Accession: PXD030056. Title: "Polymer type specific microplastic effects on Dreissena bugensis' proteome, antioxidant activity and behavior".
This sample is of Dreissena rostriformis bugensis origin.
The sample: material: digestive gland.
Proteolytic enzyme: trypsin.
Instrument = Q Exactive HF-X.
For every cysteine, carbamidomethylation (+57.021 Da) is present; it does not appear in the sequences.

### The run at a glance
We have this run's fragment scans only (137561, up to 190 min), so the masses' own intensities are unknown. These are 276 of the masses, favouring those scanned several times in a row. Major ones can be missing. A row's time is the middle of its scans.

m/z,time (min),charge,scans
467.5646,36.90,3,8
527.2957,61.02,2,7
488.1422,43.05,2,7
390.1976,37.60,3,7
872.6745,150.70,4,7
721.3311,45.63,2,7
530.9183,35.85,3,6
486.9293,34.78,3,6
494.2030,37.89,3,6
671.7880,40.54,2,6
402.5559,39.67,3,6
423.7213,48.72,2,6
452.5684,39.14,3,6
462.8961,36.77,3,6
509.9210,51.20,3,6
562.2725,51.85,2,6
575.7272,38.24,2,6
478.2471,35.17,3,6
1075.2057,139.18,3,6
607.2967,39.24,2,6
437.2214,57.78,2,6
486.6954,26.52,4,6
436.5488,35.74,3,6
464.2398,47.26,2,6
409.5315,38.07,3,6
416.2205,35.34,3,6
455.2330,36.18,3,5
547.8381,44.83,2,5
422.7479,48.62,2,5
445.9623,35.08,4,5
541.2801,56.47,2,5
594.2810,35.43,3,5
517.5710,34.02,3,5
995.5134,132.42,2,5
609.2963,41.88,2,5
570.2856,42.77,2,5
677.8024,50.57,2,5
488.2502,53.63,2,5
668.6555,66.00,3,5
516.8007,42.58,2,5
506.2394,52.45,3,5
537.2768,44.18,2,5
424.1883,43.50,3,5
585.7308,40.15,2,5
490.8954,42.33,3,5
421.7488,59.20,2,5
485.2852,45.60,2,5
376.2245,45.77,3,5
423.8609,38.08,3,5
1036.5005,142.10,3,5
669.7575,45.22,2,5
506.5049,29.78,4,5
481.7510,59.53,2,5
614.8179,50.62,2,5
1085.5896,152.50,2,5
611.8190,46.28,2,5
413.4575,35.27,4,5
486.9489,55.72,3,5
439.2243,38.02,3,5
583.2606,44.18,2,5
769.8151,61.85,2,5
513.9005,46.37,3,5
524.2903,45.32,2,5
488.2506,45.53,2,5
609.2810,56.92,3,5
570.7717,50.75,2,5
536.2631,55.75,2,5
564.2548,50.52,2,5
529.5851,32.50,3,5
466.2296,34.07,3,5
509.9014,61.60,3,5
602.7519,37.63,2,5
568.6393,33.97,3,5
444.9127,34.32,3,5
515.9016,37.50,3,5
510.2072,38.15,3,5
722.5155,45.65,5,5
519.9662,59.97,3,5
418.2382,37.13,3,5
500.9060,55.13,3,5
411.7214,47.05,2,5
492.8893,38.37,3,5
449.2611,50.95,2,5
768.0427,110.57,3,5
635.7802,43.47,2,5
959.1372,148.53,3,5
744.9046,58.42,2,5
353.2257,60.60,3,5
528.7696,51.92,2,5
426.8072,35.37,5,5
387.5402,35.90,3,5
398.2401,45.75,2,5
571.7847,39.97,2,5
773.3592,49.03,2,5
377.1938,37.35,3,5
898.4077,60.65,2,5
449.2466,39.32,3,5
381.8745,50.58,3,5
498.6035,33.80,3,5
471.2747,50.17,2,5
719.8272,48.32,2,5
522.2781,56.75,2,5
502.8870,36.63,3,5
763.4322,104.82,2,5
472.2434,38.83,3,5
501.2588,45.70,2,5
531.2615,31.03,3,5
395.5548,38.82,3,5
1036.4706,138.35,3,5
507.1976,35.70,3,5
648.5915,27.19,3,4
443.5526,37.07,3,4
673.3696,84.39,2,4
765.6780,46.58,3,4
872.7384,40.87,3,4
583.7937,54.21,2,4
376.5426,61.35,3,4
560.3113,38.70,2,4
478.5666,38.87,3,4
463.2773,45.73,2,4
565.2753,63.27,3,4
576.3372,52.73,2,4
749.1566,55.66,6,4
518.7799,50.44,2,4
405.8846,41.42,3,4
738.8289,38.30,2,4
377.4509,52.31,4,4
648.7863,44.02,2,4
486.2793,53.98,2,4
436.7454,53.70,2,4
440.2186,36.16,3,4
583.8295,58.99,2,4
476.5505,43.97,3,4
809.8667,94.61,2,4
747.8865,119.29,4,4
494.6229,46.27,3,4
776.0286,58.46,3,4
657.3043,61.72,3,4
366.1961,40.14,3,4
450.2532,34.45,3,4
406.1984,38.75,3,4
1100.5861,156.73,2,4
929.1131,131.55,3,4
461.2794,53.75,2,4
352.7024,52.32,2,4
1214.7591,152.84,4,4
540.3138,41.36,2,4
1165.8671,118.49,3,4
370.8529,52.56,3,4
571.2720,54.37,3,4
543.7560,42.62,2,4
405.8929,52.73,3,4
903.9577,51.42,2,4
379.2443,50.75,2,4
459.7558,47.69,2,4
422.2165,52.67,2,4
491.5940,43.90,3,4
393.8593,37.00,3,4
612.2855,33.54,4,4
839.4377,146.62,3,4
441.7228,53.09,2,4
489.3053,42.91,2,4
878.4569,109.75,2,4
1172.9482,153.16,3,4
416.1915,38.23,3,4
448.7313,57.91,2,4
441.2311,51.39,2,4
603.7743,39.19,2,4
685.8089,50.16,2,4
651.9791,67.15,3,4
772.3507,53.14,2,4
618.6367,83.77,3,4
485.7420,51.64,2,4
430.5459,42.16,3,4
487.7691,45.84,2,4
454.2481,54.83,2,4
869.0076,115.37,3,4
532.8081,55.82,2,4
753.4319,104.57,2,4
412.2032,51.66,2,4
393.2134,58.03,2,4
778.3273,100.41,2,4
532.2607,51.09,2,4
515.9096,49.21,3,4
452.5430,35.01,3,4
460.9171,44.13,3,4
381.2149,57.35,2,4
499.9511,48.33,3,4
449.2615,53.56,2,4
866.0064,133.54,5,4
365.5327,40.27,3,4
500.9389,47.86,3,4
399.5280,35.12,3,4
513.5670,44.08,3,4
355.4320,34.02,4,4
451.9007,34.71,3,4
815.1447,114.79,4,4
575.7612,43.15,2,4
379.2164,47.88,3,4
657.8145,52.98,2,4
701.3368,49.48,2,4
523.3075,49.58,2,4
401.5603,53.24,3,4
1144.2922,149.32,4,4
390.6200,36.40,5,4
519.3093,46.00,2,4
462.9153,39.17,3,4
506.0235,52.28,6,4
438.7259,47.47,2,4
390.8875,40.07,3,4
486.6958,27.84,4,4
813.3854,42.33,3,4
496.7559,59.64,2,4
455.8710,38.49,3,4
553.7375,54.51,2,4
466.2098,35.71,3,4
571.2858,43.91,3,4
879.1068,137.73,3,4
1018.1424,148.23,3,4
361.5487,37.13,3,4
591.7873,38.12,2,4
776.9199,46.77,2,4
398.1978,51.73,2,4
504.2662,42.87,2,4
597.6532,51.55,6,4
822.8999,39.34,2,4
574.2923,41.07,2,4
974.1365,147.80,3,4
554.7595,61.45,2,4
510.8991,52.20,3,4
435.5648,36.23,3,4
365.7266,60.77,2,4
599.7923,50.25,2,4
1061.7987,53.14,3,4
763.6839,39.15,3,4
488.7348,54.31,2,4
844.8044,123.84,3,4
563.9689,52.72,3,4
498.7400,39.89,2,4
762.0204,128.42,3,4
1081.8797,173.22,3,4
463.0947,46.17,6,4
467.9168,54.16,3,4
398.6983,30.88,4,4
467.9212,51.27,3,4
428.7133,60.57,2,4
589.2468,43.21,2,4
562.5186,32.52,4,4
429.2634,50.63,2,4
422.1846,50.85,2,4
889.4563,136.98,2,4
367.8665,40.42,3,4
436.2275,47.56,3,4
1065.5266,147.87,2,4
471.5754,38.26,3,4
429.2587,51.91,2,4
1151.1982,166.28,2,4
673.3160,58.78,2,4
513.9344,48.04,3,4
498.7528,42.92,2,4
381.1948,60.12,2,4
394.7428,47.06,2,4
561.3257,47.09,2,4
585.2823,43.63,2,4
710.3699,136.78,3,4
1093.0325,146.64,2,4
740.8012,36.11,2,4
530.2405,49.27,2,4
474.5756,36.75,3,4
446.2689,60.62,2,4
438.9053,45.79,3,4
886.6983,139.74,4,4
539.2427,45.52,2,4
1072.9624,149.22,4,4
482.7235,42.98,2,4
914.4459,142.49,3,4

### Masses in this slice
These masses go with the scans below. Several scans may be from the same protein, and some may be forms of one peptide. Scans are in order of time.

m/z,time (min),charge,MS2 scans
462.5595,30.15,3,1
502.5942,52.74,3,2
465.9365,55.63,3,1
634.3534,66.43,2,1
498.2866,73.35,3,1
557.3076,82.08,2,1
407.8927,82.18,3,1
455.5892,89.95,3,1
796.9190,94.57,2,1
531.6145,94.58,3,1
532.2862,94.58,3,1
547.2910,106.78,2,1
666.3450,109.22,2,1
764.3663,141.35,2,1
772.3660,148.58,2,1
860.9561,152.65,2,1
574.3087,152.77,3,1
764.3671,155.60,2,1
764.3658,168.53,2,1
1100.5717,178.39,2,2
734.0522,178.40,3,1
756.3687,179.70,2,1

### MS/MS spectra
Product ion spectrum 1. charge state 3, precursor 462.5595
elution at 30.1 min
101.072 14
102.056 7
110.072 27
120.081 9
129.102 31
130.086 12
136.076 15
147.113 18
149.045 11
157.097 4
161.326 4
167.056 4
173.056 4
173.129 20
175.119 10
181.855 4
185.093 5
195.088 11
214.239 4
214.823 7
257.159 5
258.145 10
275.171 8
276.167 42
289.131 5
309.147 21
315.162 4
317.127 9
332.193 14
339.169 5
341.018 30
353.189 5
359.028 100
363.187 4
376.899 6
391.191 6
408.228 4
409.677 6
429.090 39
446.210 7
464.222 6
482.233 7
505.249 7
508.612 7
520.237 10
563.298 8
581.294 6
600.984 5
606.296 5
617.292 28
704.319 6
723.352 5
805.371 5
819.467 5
Best match: TVGHSVTSPEDTR (confidence 99%)
From: Phosphomannomutase (DPMN_181014, A0A9D4I3B1, Dreissena polymorpha)
Ion assignments: 175.119 (y1) | 276.167 (y2) | 391.191 (y3) | 520.237 (y4) | 617.292 (y5) | 309.147 (y5 2+) | 704.319 (y6) | 805.371 (y7) | 258.145 (b3) | 482.233 (b5) | 581.294 (b6) | 464.222 (b5-H2O) | 563.298 (b6-H2O) | 173.129 (a2) | 102.056 (immonium E) | 110.072 (immonium H)

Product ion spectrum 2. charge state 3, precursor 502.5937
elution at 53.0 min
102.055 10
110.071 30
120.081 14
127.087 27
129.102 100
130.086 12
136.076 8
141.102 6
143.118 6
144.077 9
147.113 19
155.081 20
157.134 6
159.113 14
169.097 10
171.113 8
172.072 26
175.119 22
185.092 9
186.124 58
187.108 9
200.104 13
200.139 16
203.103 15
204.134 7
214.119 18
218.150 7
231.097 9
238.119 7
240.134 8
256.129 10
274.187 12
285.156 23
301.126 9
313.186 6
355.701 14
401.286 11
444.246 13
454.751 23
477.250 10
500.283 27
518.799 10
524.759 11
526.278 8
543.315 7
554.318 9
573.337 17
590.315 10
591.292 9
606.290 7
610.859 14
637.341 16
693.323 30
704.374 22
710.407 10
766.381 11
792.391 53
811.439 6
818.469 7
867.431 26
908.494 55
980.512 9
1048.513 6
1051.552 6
Best match: not identified
Several fragments fit a peptide of similar m/z: NGLLAKPTHGDIIR, 3+, precursor 502.29. Ions: 172.072 (b2) | 175.119 (y1) | 285.156 (b3) | 401.286 (y3) | 573.337 (y5) | 811.439 (y7) | 908.494 (y8)

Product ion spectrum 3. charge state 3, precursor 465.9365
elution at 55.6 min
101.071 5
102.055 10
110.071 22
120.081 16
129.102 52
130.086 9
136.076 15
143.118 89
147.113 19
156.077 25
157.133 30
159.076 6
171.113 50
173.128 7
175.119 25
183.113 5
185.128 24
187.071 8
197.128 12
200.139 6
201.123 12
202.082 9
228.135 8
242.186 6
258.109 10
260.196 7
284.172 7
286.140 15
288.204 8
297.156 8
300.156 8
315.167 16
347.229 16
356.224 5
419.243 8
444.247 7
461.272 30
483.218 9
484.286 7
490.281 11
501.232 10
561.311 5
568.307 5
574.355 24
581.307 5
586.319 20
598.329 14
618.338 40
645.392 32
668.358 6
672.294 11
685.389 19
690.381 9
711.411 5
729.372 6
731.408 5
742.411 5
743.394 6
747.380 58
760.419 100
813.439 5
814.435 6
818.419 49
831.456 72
Best match: KQVTEVLNSLKH (confidence 90%)
From: Phosphomannomutase (DPMN_181014, A0A9D4I3B1, Dreissena polymorpha)
Ion assignments: 156.077 (y1) | 284.172 (y2) | 484.286 (y4) | 598.329 (y5) | 711.411 (y6) | 356.224 (b3) | 586.319 (b5) | 685.389 (b6) | 581.307 (y5-NH3) | 561.311 (y10-H2O 2+) | 120.081 (b2-H2O 2+) | 568.307 (b5-H2O) | 668.358 (b6-NH3) | 101.071 (immonium Q) | 102.055 (immonium E) | 110.071 (immonium H)

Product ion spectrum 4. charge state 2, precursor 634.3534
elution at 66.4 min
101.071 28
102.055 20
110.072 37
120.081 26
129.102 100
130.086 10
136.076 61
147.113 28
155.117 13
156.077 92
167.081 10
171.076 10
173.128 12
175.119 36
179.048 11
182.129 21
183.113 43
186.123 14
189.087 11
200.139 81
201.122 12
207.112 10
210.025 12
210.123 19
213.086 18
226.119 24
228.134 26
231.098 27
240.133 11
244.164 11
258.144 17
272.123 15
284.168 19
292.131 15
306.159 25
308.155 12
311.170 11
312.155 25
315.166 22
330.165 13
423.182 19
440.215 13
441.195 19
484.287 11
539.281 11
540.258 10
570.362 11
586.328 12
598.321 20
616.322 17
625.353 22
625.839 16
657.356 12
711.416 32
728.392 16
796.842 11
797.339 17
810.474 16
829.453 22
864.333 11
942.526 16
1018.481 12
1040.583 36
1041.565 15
Against scan 3, this peptide measures about 128.10 Da lighter. The peaks in common include that scan's y1, y2, y4, y5 and y6. Shifted by that mass: scan 3's b3 to 228.134 (b2 here).
Best match: QVTEVLNSLKH (confidence 99%)
From: Phosphomannomutase (DPMN_181014, A0A9D4I3B1, Dreissena polymorpha)
Ion assignments: 156.077 (y1) | 284.168 (y2) | 484.287 (y4) | 598.321 (y5) | 711.416 (y6) | 810.474 (y7) | 1040.583 (y9) | 228.134 (b2) | 210.123 (b2-H2O) | 311.170 (b3-H2O) | 312.155 (b3-NH3) | 440.215 (b4-H2O) | 441.195 (b4-NH3) | 539.281 (b5-H2O) | 540.258 (b5-NH3) | 101.071 (a1) | 200.139 (a2) | 625.353 (precursor-H2O 2+) | 625.839 (precursor-NH3 2+) | 315.166 (LNS internal) | 330.165 (VTE internal) | 102.055 (immonium E) | 110.072 (immonium H)

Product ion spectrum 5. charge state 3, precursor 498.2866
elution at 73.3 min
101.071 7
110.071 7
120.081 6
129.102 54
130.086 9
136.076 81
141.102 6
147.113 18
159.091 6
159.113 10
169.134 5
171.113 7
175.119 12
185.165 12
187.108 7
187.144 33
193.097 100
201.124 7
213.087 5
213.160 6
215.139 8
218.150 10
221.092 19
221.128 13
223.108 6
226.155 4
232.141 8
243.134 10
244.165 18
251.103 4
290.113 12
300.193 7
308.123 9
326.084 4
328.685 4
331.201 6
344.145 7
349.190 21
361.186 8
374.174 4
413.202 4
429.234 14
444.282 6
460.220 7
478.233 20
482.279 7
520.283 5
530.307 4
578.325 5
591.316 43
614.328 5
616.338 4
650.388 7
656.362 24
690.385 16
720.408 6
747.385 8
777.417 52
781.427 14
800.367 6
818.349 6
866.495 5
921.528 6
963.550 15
Best match: KSWKPPIPDLSPK (confidence 99%)
From: Guanylate cyclase (DPMN_084611, A0A9D3YEL8, Dreissena polymorpha)
Ion assignments: 147.113 (y1) | 244.165 (y2) | 331.201 (y3) | 444.282 (y4) | 656.362 (y6) | 328.685 (y6 2+) | 866.495 (y8) | 963.550 (y9) | 482.279 (y9 2+) | 530.307 (b4) | 129.102 (y1-H2O) | 130.086 (y1-NH3) | 226.155 (y2-H2O) | 193.097 (b3-NH3 2+) | 413.202 (PDLS internal) | 159.091 (immonium W)
Probably co-isolated: GYSVIEMAK, 2+, precursor 499.25. Ions: 218.150 (y2) | 221.092 (b2) | 308.123 (b3) | 349.190 (y3) | 478.233 (y4) | 591.316 (y5) | 690.385 (y6) | 777.417 (y7)

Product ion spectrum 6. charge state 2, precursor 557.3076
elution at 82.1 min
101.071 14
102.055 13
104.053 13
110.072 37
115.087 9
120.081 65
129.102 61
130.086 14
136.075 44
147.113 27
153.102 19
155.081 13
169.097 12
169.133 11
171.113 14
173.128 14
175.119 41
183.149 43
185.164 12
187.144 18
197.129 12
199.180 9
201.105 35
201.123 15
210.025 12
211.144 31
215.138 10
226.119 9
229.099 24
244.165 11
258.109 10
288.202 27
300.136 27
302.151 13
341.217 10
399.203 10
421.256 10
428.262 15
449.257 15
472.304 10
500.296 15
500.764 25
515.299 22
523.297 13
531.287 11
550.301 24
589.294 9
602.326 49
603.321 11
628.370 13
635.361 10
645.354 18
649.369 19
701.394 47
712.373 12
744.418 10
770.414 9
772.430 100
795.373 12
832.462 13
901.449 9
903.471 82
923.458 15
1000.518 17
Best match: LPMAVANELR (confidence 99%)
From: Guanylate cyclase (DPMN_084611, A0A9D3YEL8, Dreissena polymorpha)
Ion assignments: 175.119 (y1) | 288.202 (y2) | 531.287 (y4) | 602.326 (y5) | 701.394 (y6) | 772.430 (y7) | 903.471 (y8) | 1000.518 (y9) | 500.764 (y9 2+) | 211.144 (b2) | 183.149 (a2) | 300.136 (PMA internal) | 302.151 (MAV internal) | 399.203 (PMAV internal) | 102.055 (immonium E) | 104.053 (immonium M)

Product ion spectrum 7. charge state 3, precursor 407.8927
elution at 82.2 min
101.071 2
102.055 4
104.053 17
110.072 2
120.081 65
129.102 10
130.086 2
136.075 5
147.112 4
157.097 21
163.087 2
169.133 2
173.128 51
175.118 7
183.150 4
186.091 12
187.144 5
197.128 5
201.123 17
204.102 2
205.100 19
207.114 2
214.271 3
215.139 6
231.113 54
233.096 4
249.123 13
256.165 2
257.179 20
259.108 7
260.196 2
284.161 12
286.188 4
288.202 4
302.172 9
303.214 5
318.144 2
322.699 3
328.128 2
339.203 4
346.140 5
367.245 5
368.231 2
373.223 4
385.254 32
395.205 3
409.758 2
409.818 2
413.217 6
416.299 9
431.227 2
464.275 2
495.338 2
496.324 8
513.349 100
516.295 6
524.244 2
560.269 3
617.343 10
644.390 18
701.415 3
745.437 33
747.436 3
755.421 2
Best match: EFSLTMPIRK (confidence 99%)
From: Guanylate cyclase (DPMN_084611, A0A9D3YEL8, Dreissena polymorpha)
Ion assignments: 147.112 (y1) | 303.214 (y2) | 416.299 (y3) | 513.349 (y4) | 257.179 (y4 2+) | 644.390 (y5) | 322.699 (y5 2+) | 745.437 (y6) | 373.223 (y6 2+) | 129.102 (y1-H2O) | 130.086 (y1-NH3) | 286.188 (y2-NH3) | 495.338 (y4-H2O) | 496.324 (y4-NH3) | 464.275 (y8-H2O 2+) | 259.108 (b2-H2O) | 346.140 (b3-H2O) | 560.269 (b5-H2O) | 102.055 (a1) | 249.123 (a2) | 173.128 (SL-CO internal) | 187.144 (LT-CO internal) | 197.128 (LT-H2O internal) | 201.123 (SL internal) | 205.100 (TM-CO internal) | 215.139 (LT internal) | 233.096 (TM internal) | 284.161 (SLT-H2O internal) | 302.172 (SLT internal) | 367.245 (PIR internal) | 104.053 (immonium M) | 120.081 (immonium F)

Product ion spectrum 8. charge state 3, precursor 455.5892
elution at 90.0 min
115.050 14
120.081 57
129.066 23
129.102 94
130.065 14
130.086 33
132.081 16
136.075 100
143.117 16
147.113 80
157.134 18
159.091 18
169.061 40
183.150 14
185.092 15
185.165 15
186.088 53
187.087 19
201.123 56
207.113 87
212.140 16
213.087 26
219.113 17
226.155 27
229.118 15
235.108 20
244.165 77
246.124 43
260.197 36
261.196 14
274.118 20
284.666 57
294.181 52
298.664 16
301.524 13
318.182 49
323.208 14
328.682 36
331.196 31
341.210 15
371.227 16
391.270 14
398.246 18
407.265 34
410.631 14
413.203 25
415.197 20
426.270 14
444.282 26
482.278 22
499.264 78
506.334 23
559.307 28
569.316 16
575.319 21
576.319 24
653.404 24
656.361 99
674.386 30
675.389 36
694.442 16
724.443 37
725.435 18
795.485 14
Relative to scan 5, this peptide measures about 128.09 Da lighter. Recurring here: that scan's y1, y2, y3, y4, y6, y6 2+ and y9 2+.
Best match: SWKPPIPDLSPK (confidence 99%)
From: Guanylate cyclase (DPMN_084611, A0A9D3YEL8, Dreissena polymorpha)
Ion assignments: 147.113 (y1) | 244.165 (y2) | 331.196 (y3) | 444.282 (y4) | 559.307 (y5) | 656.361 (y6) | 328.682 (y6 2+) | 482.278 (y9 2+) | 274.118 (b2) | 499.264 (b4) | 298.664 (b5 2+) | 129.102 (y1-H2O) | 130.086 (y1-NH3) | 226.155 (y2-H2O) | 426.270 (y4-H2O) | 246.124 (a2) | 323.208 (KPP internal) | 413.203 (PDLS internal) | 159.091 (immonium W)

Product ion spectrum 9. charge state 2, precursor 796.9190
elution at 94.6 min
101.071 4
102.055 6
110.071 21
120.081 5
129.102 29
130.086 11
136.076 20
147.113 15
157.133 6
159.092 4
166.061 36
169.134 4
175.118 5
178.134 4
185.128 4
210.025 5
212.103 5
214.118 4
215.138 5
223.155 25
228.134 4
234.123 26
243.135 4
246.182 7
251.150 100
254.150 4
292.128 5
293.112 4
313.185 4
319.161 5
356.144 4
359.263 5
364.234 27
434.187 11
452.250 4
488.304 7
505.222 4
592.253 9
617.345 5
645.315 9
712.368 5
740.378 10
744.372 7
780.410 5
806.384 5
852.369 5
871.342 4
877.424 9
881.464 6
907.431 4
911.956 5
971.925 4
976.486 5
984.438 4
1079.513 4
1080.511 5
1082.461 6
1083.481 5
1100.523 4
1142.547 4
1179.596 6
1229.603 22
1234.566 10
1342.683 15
Best match: IHISNFTYEELVK (confidence 99%)
From: Guanylate cyclase (DPMN_084611, A0A9D3YEL8, Dreissena polymorpha)
Ion assignments: 147.113 (y1) | 246.182 (y2) | 359.263 (y3) | 488.304 (y4) | 617.345 (y5) | 780.410 (y6) | 881.464 (y7) | 1229.603 (y10) | 1342.683 (y11) | 740.378 (y12 2+) | 251.150 (b2) | 364.234 (b3) | 712.368 (b6) | 976.486 (b8) | 1234.566 (b10) | 129.102 (y1-H2O) | 130.086 (y1-NH3) | 223.155 (a2) | 215.138 (EL-CO internal) | 243.135 (EL internal) | 293.112 (YE internal) | 102.055 (immonium E) | 110.071 (immonium H) | 120.081 (immonium F) | 136.076 (immonium Y)

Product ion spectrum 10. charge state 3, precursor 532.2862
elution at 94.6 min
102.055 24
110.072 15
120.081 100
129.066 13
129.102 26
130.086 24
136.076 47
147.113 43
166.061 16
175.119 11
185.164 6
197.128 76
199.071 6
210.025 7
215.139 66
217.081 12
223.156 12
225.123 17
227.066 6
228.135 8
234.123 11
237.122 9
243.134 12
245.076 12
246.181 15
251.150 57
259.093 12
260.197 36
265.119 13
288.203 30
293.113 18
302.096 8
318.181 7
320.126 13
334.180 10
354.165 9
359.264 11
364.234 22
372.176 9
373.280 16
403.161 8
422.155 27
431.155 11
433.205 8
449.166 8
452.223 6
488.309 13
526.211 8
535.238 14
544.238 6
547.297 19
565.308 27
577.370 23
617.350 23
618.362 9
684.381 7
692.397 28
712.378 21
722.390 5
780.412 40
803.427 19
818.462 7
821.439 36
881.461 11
Best match: IHISNFTYEELVK picked at isotope +2 (confidence 99%)
From: Guanylate cyclase (DPMN_084611, A0A9D3YEL8, Dreissena polymorpha)
Ion assignments: 147.113 (y1) | 246.181 (y2) | 359.264 (y3) | 488.309 (y4) | 617.350 (y5) | 780.412 (y6) | 881.461 (y7) | 251.150 (b2) | 364.234 (b3) | 565.308 (b5) | 712.378 (b6) | 129.102 (y1-H2O) | 130.086 (y1-NH3) | 547.297 (b5-H2O) | 223.156 (a2) | 684.381 (a6) | 354.165 (EEL-H2O internal) | 372.176 (EEL internal) | 422.155 (YEE internal) | 452.223 (HISN internal) | 535.238 (YEEL internal) | 102.055 (immonium E) | 110.072 (immonium H) | 120.081 (immonium F) | 136.076 (immonium Y)

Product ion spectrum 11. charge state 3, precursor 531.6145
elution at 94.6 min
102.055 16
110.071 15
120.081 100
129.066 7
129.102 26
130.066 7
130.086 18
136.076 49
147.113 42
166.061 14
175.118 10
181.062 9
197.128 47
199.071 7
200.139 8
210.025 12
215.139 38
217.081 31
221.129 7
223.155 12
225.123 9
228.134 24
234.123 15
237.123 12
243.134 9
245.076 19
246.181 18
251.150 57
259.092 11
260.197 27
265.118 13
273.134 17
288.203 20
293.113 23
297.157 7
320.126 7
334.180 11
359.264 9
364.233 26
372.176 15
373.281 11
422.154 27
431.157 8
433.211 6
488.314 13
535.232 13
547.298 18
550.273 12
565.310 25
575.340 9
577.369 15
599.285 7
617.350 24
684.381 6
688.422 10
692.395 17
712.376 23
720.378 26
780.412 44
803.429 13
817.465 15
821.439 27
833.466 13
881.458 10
The same neutral mass as scan 9, at another charge and at about the same time. Recurring here: scan 9's b3, b6, y1, y2, y3, y5, y6 and y7.
Best match: IHISNFTYEELVK (confidence 99%)
From: Guanylate cyclase (DPMN_084611, A0A9D3YEL8, Dreissena polymorpha)
Ion assignments: 147.113 (y1) | 246.181 (y2) | 359.264 (y3) | 617.350 (y5) | 780.412 (y6) | 881.458 (y7) | 251.150 (b2) | 364.233 (b3) | 565.310 (b5) | 712.376 (b6) | 129.102 (y1-H2O) | 130.086 (y1-NH3) | 547.298 (b5-H2O) | 223.155 (a2) | 684.381 (a6) | 215.139 (EL-CO internal) | 225.123 (EL-H2O internal) | 237.123 (TY-CO internal) | 243.134 (EL internal) | 259.092 (EE internal) | 265.118 (TY internal) | 293.113 (YE internal) | 372.176 (EEL internal) | 422.154 (YEE internal) | 102.055 (immonium E) | 110.071 (immonium H) | 120.081 (immonium F) | 136.076 (immonium Y)

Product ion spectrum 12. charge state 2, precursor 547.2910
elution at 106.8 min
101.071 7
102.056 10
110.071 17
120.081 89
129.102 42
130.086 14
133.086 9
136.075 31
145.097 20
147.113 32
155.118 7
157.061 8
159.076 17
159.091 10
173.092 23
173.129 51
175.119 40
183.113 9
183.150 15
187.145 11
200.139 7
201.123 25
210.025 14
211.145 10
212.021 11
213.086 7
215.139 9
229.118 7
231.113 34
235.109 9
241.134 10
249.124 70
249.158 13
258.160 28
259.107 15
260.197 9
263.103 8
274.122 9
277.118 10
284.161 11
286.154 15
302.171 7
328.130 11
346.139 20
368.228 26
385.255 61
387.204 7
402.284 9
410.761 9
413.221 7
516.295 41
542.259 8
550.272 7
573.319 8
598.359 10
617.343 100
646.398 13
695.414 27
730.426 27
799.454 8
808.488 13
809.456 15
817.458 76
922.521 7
Relative to scan 7, this peptide measures about 128.09 Da lighter. Shifted by that mass: scan 7's y2 to 175.119 (y1 here), y4 to 385.255 (y3 here), y5 to 516.295 (y4 here), y6 to 617.343 (y5 here).
Best match: EFSLTMPIR (confidence 98%)
From: Guanylate cyclase (DPMN_084611, A0A9D3YEL8, Dreissena polymorpha)
Ion assignments: 175.119 (y1) | 385.255 (y3) | 516.295 (y4) | 617.343 (y5) | 730.426 (y6) | 817.458 (y7) | 277.118 (b2) | 368.228 (y3-NH3) | 799.454 (y7-H2O) | 259.107 (b2-H2O) | 346.139 (b3-H2O) | 102.056 (a1) | 249.124 (a2) | 173.129 (SL-CO internal) | 183.113 (SL-H2O internal) | 183.150 (PI-CO internal) | 187.145 (LT-CO internal) | 201.123 (SL internal) | 211.145 (PI internal) | 215.139 (LT internal) | 235.109 (FS internal) | 284.161 (SLT-H2O internal) | 302.171 (SLT internal) | 120.081 (immonium F)

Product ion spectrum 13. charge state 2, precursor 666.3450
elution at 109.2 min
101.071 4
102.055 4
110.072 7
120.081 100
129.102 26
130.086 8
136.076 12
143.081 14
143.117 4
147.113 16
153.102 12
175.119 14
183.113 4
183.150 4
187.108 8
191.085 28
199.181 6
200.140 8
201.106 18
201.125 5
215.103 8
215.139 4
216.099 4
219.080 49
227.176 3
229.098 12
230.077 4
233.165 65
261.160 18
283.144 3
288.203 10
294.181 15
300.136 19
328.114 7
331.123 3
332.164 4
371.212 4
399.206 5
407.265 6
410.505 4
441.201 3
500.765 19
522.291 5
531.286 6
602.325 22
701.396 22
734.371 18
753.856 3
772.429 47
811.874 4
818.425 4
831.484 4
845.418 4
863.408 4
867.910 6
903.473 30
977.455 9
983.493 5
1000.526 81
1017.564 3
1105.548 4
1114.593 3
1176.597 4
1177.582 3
Against scan 6, the neutral mass is about 218.07 Da heavier. Shared peaks include scan 6's y2, y4, y5, y6, y7, y8, y9 and y9 2+.
Best match: SMLPMAVANELR (confidence 99%)
From: Guanylate cyclase (DPMN_084611, A0A9D3YEL8, Dreissena polymorpha)
Ion assignments: 175.119 (y1) | 288.203 (y2) | 531.286 (y4) | 602.325 (y5) | 701.396 (y6) | 772.429 (y7) | 903.473 (y8) | 1000.526 (y9) | 500.765 (y9 2+) | 219.080 (b2) | 332.164 (b3) | 983.493 (y9-NH3) | 191.085 (a2) | 300.136 (PMA internal) | 399.206 (PMAV internal) | 102.055 (immonium E)

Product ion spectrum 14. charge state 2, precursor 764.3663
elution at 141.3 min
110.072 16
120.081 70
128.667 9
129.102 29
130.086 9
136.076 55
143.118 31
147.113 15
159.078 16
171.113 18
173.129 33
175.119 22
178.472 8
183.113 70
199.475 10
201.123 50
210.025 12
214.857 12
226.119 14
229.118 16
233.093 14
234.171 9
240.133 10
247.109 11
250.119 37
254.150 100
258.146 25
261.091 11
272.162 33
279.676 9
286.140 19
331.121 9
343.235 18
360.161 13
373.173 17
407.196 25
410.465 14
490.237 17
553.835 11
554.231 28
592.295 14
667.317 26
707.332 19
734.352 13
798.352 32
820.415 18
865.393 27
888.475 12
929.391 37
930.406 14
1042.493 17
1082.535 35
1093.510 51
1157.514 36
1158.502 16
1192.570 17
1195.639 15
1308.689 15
Best match: LSAVDLMMLM[+15.9949]MEK (confidence 95%)
From: Guanylate cyclase (DPMN_084611, A0A9D3YEL8, Dreissena polymorpha)
Ion assignments: 147.113 (y1) | 407.196 (y3) | 554.231 (y4) | 667.317 (y5) | 798.352 (y6) | 929.391 (y7) | 1042.493 (y8) | 1157.514 (y9) | 201.123 (b2) | 272.162 (b3) | 129.102 (y1-H2O) | 130.086 (y1-NH3) | 258.146 (y2-H2O) | 490.237 (y4-CH4SO) | 865.393 (y7-CH4SO) | 1093.510 (y9-CH4SO) | 183.113 (b2-H2O) | 254.150 (b3-H2O) | 173.129 (a2) | 286.140 (AVD internal) | 360.161 (DLM internal) | 373.173 (SAVD internal)

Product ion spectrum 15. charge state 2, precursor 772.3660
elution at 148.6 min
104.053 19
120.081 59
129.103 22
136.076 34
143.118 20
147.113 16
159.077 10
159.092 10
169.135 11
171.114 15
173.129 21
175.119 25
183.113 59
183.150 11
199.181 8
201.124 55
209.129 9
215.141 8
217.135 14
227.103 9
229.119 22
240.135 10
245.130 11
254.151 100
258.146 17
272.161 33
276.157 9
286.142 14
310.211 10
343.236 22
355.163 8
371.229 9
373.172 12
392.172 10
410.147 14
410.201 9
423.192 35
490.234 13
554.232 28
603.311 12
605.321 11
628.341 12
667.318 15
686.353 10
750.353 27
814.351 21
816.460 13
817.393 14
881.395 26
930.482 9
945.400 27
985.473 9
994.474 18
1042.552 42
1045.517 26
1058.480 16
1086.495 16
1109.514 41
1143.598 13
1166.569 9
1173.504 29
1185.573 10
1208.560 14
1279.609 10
Against scan 14, the neutral mass is about 16.00 Da heavier. The peaks in common include scan 14's b2, b3, y1, y4 and y5. Moved by the same mass: that scan's y3 to 423.192, y6 to 814.351, y7 to 945.400, y8 to 1058.480, y9 to 1173.504.
Best match: LSAVDLMM[+15.9949]LMM[+15.9949]EK (confidence 95%)
From: Guanylate cyclase (DPMN_084611, A0A9D3YEL8, Dreissena polymorpha)
Ion assignments: 147.113 (y1) | 276.157 (y2) | 423.192 (y3) | 554.232 (y4) | 667.318 (y5) | 814.351 (y6) | 945.400 (y7) | 1058.480 (y8) | 1173.504 (y9) | 201.124 (b2) | 272.161 (b3) | 371.229 (b4) | 129.103 (y1-H2O) | 258.146 (y2-H2O) | 490.234 (y4-CH4SO) | 750.353 (y6-CH4SO) | 881.395 (y7-CH4SO) | 994.474 (y8-CH4SO) | 1109.514 (y9-CH4SO) | 1279.609 (y11-CH4SO) | 183.113 (b2-H2O) | 254.151 (b3-H2O) | 173.129 (a2) | 343.236 (a4) | 143.118 (AV-CO internal) | 159.077 (SA internal) | 171.114 (AV internal) | 229.119 (DL internal) | 286.142 (AVD internal) | 373.172 (SAVD internal) | 104.053 (immonium M)

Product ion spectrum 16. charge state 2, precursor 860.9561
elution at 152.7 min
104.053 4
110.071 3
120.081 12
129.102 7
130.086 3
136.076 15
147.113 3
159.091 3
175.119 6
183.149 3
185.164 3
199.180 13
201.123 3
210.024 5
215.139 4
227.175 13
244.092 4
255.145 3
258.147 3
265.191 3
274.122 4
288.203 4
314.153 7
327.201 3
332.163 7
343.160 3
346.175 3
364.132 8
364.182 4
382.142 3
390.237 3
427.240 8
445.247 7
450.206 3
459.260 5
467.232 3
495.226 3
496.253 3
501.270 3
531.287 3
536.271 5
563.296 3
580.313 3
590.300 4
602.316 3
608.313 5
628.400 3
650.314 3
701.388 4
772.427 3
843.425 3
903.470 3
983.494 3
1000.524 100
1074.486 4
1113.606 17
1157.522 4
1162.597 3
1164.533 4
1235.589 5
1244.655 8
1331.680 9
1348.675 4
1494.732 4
Against scan 13, this peptide measures about 389.22 Da heavier. Recurring here: scan 13's y1, y2, y4, y6, y7, y8 and y9. Moved by the same mass: that scan's b2 to 608.313 (b5 here).
Best match: LLYSMLPMAVANELR (confidence 99%)
From: Guanylate cyclase (DPMN_084611, A0A9D3YEL8, Dreissena polymorpha)
Ion assignments: 175.119 (y1) | 288.203 (y2) | 531.287 (y4) | 701.388 (y6) | 772.427 (y7) | 903.470 (y8) | 1000.524 (y9) | 1113.606 (y10) | 1244.655 (y11) | 1331.680 (y12) | 1494.732 (y13) | 227.175 (b2) | 390.237 (b3) | 608.313 (b5) | 983.494 (y9-NH3) | 459.260 (b4-H2O) | 590.300 (b5-H2O) | 199.180 (a2) | 580.313 (a5) | 244.092 (NE internal) | 314.153 (SML-H2O internal) | 332.163 (SML internal) | 364.132 (YSM-H2O internal) | 382.142 (YSM internal) | 495.226 (LYSM internal) | 104.053 (immonium M) | 136.076 (immonium Y)

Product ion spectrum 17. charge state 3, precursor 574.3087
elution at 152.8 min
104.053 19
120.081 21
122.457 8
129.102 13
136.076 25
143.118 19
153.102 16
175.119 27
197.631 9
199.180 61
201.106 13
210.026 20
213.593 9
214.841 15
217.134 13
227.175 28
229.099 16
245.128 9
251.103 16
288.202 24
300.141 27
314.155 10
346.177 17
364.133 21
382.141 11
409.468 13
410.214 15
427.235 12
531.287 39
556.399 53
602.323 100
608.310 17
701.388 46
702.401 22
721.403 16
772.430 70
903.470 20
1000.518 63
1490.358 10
The same neutral mass as scan 16, at another charge and at about the same time. Shared peaks include that scan's b5, y1, y2, y4, y6, y7, y8 and y9.
Best match: LLYSMLPMAVANELR (confidence 99%)
From: Guanylate cyclase (DPMN_084611, A0A9D3YEL8, Dreissena polymorpha)
Ion assignments: 175.119 (y1) | 288.202 (y2) | 531.287 (y4) | 602.323 (y5) | 701.388 (y6) | 772.430 (y7) | 903.470 (y8) | 1000.518 (y9) | 227.175 (b2) | 608.310 (b5) | 199.180 (a2) | 201.106 (PM-CO internal) | 229.099 (PM internal) | 251.103 (YS internal) | 364.133 (YSM-H2O internal) | 382.141 (YSM internal) | 104.053 (immonium M) | 136.076 (immonium Y)

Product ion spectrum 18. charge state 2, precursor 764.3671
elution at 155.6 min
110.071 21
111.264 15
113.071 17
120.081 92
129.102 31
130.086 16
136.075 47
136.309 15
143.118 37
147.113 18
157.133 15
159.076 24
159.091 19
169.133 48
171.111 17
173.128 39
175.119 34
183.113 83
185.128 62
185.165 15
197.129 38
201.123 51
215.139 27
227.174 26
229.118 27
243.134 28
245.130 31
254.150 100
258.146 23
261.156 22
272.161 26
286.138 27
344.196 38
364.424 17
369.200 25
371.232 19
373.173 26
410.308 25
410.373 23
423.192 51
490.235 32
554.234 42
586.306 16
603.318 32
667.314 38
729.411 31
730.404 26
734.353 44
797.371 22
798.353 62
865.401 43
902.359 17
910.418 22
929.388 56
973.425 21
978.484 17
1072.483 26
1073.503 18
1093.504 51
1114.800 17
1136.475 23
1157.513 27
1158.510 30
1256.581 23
The same precursor as scan 14, but 14 min later. A modification may sit on another residue here, which would move the fragments between the two sites. Recurring here: that scan's b2, b3, y1, y4, y5, y6, y7 and y9.
Best match: LSAVDLMMLMM[+15.9949]EK (confidence 95%)
From: Guanylate cyclase (DPMN_084611, A0A9D3YEL8, Dreissena polymorpha)
Ion assignments: 147.113 (y1) | 423.192 (y3) | 554.234 (y4) | 667.314 (y5) | 798.353 (y6) | 929.388 (y7) | 1157.513 (y9) | 1256.581 (y10) | 201.123 (b2) | 272.161 (b3) | 371.232 (b4) | 129.102 (y1-H2O) | 130.086 (y1-NH3) | 258.146 (y2-H2O) | 490.235 (y4-CH4SO) | 603.318 (y5-CH4SO) | 865.401 (y7-CH4SO) | 978.484 (y8-CH4SO) | 183.113 (b2-H2O) | 254.150 (b3-H2O) | 173.128 (a2) | 286.138 (AVD internal) | 373.173 (SAVD internal) | 1158.510 (y9 M+1)

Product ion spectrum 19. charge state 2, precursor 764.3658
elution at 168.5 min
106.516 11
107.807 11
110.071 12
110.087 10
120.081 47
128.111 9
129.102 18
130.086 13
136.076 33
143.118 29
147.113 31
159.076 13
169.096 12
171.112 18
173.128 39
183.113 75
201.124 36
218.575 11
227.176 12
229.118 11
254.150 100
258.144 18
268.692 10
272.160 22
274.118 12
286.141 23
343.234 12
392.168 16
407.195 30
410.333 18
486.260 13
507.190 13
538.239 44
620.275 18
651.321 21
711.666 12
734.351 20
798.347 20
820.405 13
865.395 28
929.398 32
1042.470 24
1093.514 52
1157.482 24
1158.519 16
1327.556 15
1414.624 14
Same precursor as scan 14, but 27 min later. A modification may sit on another residue here, which would move the fragments between the two sites. Shared peaks include scan 14's b2, b3, y1, y3, y6, y7 and y8.
Best match: LSAVDLMM[+15.9949]LMMEK (confidence 90%) / LSAVDLM[+15.9949]MLMMEK (confidence 10%)
The doubt is over which residue is modified.
From: Guanylate cyclase (DPMN_084611, A0A9D3YEL8, Dreissena polymorpha)
Ion assignments, assuming the first: 147.113 (y1) | 407.195 (y3) | 538.239 (y4) | 651.321 (y5) | 798.347 (y6) | 929.398 (y7) | 1042.470 (y8) | 1414.624 (y12) | 201.124 (b2) | 272.160 (b3) | 486.260 (b5) | 129.102 (y1-H2O) | 130.086 (y1-NH3) | 258.144 (y2-H2O) | 865.395 (y7-CH4SO) | 1093.514 (y9-CH4SO) | 620.275 (y10-NH3 2+) | 183.113 (b2-H2O) | 254.150 (b3-H2O) | 173.128 (a2) | 143.118 (AV-CO internal) | 159.076 (SA internal) | 171.112 (AV internal) | 229.118 (DL internal) | 286.141 (AVD internal) | 392.168 (LMM[+15.9949] internal)

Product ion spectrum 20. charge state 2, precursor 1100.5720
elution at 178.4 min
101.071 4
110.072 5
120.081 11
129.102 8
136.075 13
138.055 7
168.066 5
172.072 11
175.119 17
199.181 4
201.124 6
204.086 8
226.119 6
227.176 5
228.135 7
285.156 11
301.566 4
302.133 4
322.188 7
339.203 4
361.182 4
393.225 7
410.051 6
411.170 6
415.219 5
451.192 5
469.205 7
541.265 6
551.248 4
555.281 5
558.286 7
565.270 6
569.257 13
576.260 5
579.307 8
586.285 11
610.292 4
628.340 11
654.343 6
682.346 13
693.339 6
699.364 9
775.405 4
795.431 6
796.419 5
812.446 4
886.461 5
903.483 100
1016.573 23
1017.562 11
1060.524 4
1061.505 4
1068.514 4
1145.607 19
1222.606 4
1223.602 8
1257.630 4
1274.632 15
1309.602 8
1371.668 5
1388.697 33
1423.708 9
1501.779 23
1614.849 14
Best match: GNISDVLLNEEIPLNWAFR (confidence 99%)
From: Guanylate cyclase (DPMN_084611, A0A9D3YEL8, Dreissena polymorpha)
Ion assignments: 175.119 (y1) | 322.188 (y2) | 393.225 (y3) | 579.307 (y4) | 693.339 (y5) | 903.483 (y7) | 1016.573 (y8) | 1145.607 (y9) | 1274.632 (y10) | 1388.697 (y11) | 1501.779 (y12) | 1614.849 (y13) | 172.072 (b2) | 285.156 (b3) | 586.285 (b6) | 699.364 (b7) | 812.446 (b8) | 886.461 (y7-NH3) | 1257.630 (y10-NH3) | 1371.668 (y11-NH3) | 469.205 (b5-H2O) | 569.257 (b6-NH3) | 682.346 (b7-NH3) | 795.431 (b8-NH3) | 558.286 (a6) | 199.181 (LL-CO internal) | 201.124 (IS internal) | 227.176 (LL internal) | 228.135 (NI internal) | 302.133 (SDV internal) | 415.219 (ISDV internal) | 120.081 (immonium F)

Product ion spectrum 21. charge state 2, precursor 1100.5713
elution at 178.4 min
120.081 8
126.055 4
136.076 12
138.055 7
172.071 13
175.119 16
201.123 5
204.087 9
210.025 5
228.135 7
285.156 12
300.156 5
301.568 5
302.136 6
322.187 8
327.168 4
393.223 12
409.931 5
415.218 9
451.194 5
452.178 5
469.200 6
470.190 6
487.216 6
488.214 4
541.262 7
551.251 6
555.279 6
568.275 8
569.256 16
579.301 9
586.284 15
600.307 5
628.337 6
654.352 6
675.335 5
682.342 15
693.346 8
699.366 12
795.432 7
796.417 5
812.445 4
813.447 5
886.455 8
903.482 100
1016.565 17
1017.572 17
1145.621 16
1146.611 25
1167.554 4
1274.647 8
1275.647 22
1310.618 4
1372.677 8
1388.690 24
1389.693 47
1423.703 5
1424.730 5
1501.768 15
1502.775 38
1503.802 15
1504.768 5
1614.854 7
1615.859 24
Same precursor as scan 20 and at about the same time. The peaks in common include scan 20's y5, y7, y8, y9, y10, y11, y12 and y13.
Best match: GNISDVLLNEEIPLNWAFR (confidence 99%)
From: Guanylate cyclase (DPMN_084611, A0A9D3YEL8, Dreissena polymorpha)
Ion assignments: 175.119 (y1) | 322.187 (y2) | 393.223 (y3) | 579.301 (y4) | 693.346 (y5) | 903.482 (y7) | 1016.565 (y8) | 1145.621 (y9) | 1274.647 (y10) | 1388.690 (y11) | 1501.768 (y12) | 1614.854 (y13) | 172.071 (b2) | 285.156 (b3) | 487.216 (b5) | 586.284 (b6) | 699.366 (b7) | 812.445 (b8) | 886.455 (y7-NH3) | 469.200 (b5-H2O) | 470.190 (b5-NH3) | 568.275 (b6-H2O) | 569.256 (b6-NH3) | 682.342 (b7-NH3) | 795.432 (b8-NH3) | 1167.554 (b11-NH3) | 201.123 (IS internal) | 228.135 (NI internal) | 302.136 (SDV internal) | 415.218 (ISDV internal) | 120.081 (immonium F) | 1017.572 (y8 M+1)

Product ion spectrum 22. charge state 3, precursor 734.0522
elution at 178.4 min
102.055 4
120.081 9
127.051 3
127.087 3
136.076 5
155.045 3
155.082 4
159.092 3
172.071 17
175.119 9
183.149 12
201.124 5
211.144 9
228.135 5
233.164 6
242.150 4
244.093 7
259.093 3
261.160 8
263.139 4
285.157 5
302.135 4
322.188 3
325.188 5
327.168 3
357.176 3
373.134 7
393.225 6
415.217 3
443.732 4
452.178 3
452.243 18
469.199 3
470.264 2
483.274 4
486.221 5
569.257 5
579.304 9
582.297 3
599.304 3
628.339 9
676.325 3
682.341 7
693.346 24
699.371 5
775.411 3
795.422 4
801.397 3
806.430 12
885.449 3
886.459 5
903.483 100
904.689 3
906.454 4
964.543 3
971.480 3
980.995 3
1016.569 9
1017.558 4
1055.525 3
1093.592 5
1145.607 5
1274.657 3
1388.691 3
Same neutral mass as scan 20, at another charge and at about the same time. Recurring here: scan 20's y3, y4, y5, y7, y8, y9, y10 and y11.
Best match: GNISDVLLNEEIPLNWAFR (confidence 99%)
From: Guanylate cyclase (DPMN_084611, A0A9D3YEL8, Dreissena polymorpha)
Ion assignments: 175.119 (y1) | 322.188 (y2) | 393.225 (y3) | 579.304 (y4) | 693.346 (y5) | 806.430 (y6) | 903.483 (y7) | 452.243 (y7 2+) | 1016.569 (y8) | 1145.607 (y9) | 1274.657 (y10) | 1388.691 (y11) | 172.071 (b2) | 285.157 (b3) | 699.371 (b7) | 1055.525 (b10) | 676.325 (y5-NH3) | 886.459 (y7-NH3) | 443.732 (y7-NH3 2+) | 155.045 (b2-NH3) | 469.199 (b5-H2O) | 569.257 (b6-NH3) | 682.341 (b7-NH3) | 795.422 (b8-NH3) | 183.149 (IP-CO internal) | 201.124 (IS internal) | 211.144 (IP internal) | 228.135 (NI internal) | 244.093 (NE internal) | 259.093 (EE internal) | 302.135 (SDV internal) | 325.188 (PLN internal) | 357.176 (LNE internal) | 373.134 (NEE internal) | 415.217 (ISDV internal) | 486.221 (LNEE internal) | 102.055 (immonium E) | 120.081 (immonium F) | 159.092 (immonium W)

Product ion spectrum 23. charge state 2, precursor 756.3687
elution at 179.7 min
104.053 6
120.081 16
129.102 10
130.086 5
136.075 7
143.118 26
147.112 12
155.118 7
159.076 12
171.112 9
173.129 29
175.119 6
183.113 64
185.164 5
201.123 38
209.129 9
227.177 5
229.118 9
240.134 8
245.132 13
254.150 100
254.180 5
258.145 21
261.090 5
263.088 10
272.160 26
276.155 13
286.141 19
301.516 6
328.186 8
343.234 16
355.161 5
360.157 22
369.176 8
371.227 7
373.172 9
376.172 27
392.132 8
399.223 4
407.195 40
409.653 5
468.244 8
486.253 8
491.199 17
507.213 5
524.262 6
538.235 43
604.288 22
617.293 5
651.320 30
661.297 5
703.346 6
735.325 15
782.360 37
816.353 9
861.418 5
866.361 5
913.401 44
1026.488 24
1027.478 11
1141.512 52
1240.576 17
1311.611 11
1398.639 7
Against scan 19, the neutral mass is about 15.99 Da lighter. The peaks in common include that scan's b2, b3, b5, y1, y3, y4 and y5. Moved by the same mass: that scan's y6 to 782.360, y7 to 913.401, y8 to 1026.488, y12 to 1398.639.
Best match: LSAVDLMMLMMEK (confidence 99%)
From: Guanylate cyclase (DPMN_084611, A0A9D3YEL8, Dreissena polymorpha)
Ion assignments: 147.112 (y1) | 276.155 (y2) | 407.195 (y3) | 538.235 (y4) | 651.320 (y5) | 782.360 (y6) | 913.401 (y7) | 1026.488 (y8) | 1141.512 (y9) | 1240.576 (y10) | 1311.611 (y11) | 1398.639 (y12) | 201.123 (b2) | 272.160 (b3) | 371.227 (b4) | 486.253 (b5) | 861.418 (b8) | 129.102 (y1-H2O) | 130.086 (y1-NH3) | 258.145 (y2-H2O) | 183.113 (b2-H2O) | 254.150 (b3-H2O) | 468.244 (b5-H2O) | 173.129 (a2) | 343.234 (a4) | 143.118 (AV-CO internal) | 159.076 (SA internal) | 171.112 (AV internal) | 229.118 (DL internal) | 245.132 (LM internal) | 261.090 (ME internal) | 263.088 (MM internal) | 286.141 (AVD internal) | 328.186 (VDL internal) | 360.157 (DLM internal) | 373.172 (SAVD internal) | 376.172 (LMM internal) | 392.132 (MME internal) | 399.223 (AVDL internal) | 491.199 (DLMM internal) | 507.213 (MMLM internal) | 104.053 (immonium M)

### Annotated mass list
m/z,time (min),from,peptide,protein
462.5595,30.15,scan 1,TVGHSVTSPEDTR,Phosphomannomutase (A0A9D4I3B1)
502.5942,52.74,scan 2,unassigned,-
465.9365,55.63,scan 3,KQVTEVLNSLKH,Phosphomannomutase (A0A9D4I3B1)
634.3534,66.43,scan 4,QVTEVLNSLKH,Phosphomannomutase (A0A9D4I3B1)
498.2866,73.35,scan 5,KSWKPPIPDLSPK,Guanylate cyclase (A0A9D3YEL8)
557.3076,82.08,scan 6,LPMAVANELR,Guanylate cyclase (A0A9D3YEL8)
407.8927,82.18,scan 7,EFSLTMPIRK,Guanylate cyclase (A0A9D3YEL8)
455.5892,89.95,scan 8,SWKPPIPDLSPK,Guanylate cyclase (A0A9D3YEL8)
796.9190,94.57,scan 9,IHISNFTYEELVK,Guanylate cyclase (A0A9D3YEL8)
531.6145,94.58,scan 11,IHISNFTYEELVK,Guanylate cyclase (A0A9D3YEL8)
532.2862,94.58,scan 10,IHISNFTYEELVK picked at isotope +2,Guanylate cyclase (A0A9D3YEL8)
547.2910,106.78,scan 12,EFSLTMPIR,Guanylate cyclase (A0A9D3YEL8)
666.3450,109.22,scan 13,SMLPMAVANELR,Guanylate cyclase (A0A9D3YEL8)
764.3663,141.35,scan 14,LSAVDLMMLM[+15.9949]MEK,Guanylate cyclase (A0A9D3YEL8)
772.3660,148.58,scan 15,LSAVDLMM[+15.9949]LMM[+15.9949]EK,Guanylate cyclase (A0A9D3YEL8)
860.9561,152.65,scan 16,LLYSMLPMAVANELR,Guanylate cyclase (A0A9D3YEL8)
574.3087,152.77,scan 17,LLYSMLPMAVANELR,Guanylate cyclase (A0A9D3YEL8)
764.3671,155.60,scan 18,LSAVDLMMLMM[+15.9949]EK,Guanylate cyclase (A0A9D3YEL8)
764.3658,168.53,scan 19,LSAVDLMM[+15.9949]LMMEK (site uncertain),Guanylate cyclase (A0A9D3YEL8)
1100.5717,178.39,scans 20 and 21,GNISDVLLNEEIPLNWAFR,Guanylate cyclase (A0A9D3YEL8)
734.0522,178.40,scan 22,GNISDVLLNEEIPLNWAFR,Guanylate cyclase (A0A9D3YEL8)
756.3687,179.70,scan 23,LSAVDLMMLMMEK,Guanylate cyclase (A0A9D3YEL8)

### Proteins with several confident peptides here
- Scans 1, 3 and 4: 3 peptides of Phosphomannomutase (DPMN_181014, A0A9D4I3B1, Dreissena polymorpha). These scans cover residues 226-250 of its 250 residues.
- Scans 5, 6, 7, 8, 9, 10, 11, 12, 13, 14, 15, 16, 17, 18, 19, 20, 21, 22 and 23: 10 peptides of Guanylate cyclase (DPMN_084611, A0A9D3YEL8, Dreissena polymorpha). These scans cover residues 205-214, 250-268, 383-395, 443-455, 481-495 and 646-658 of its 717 residues.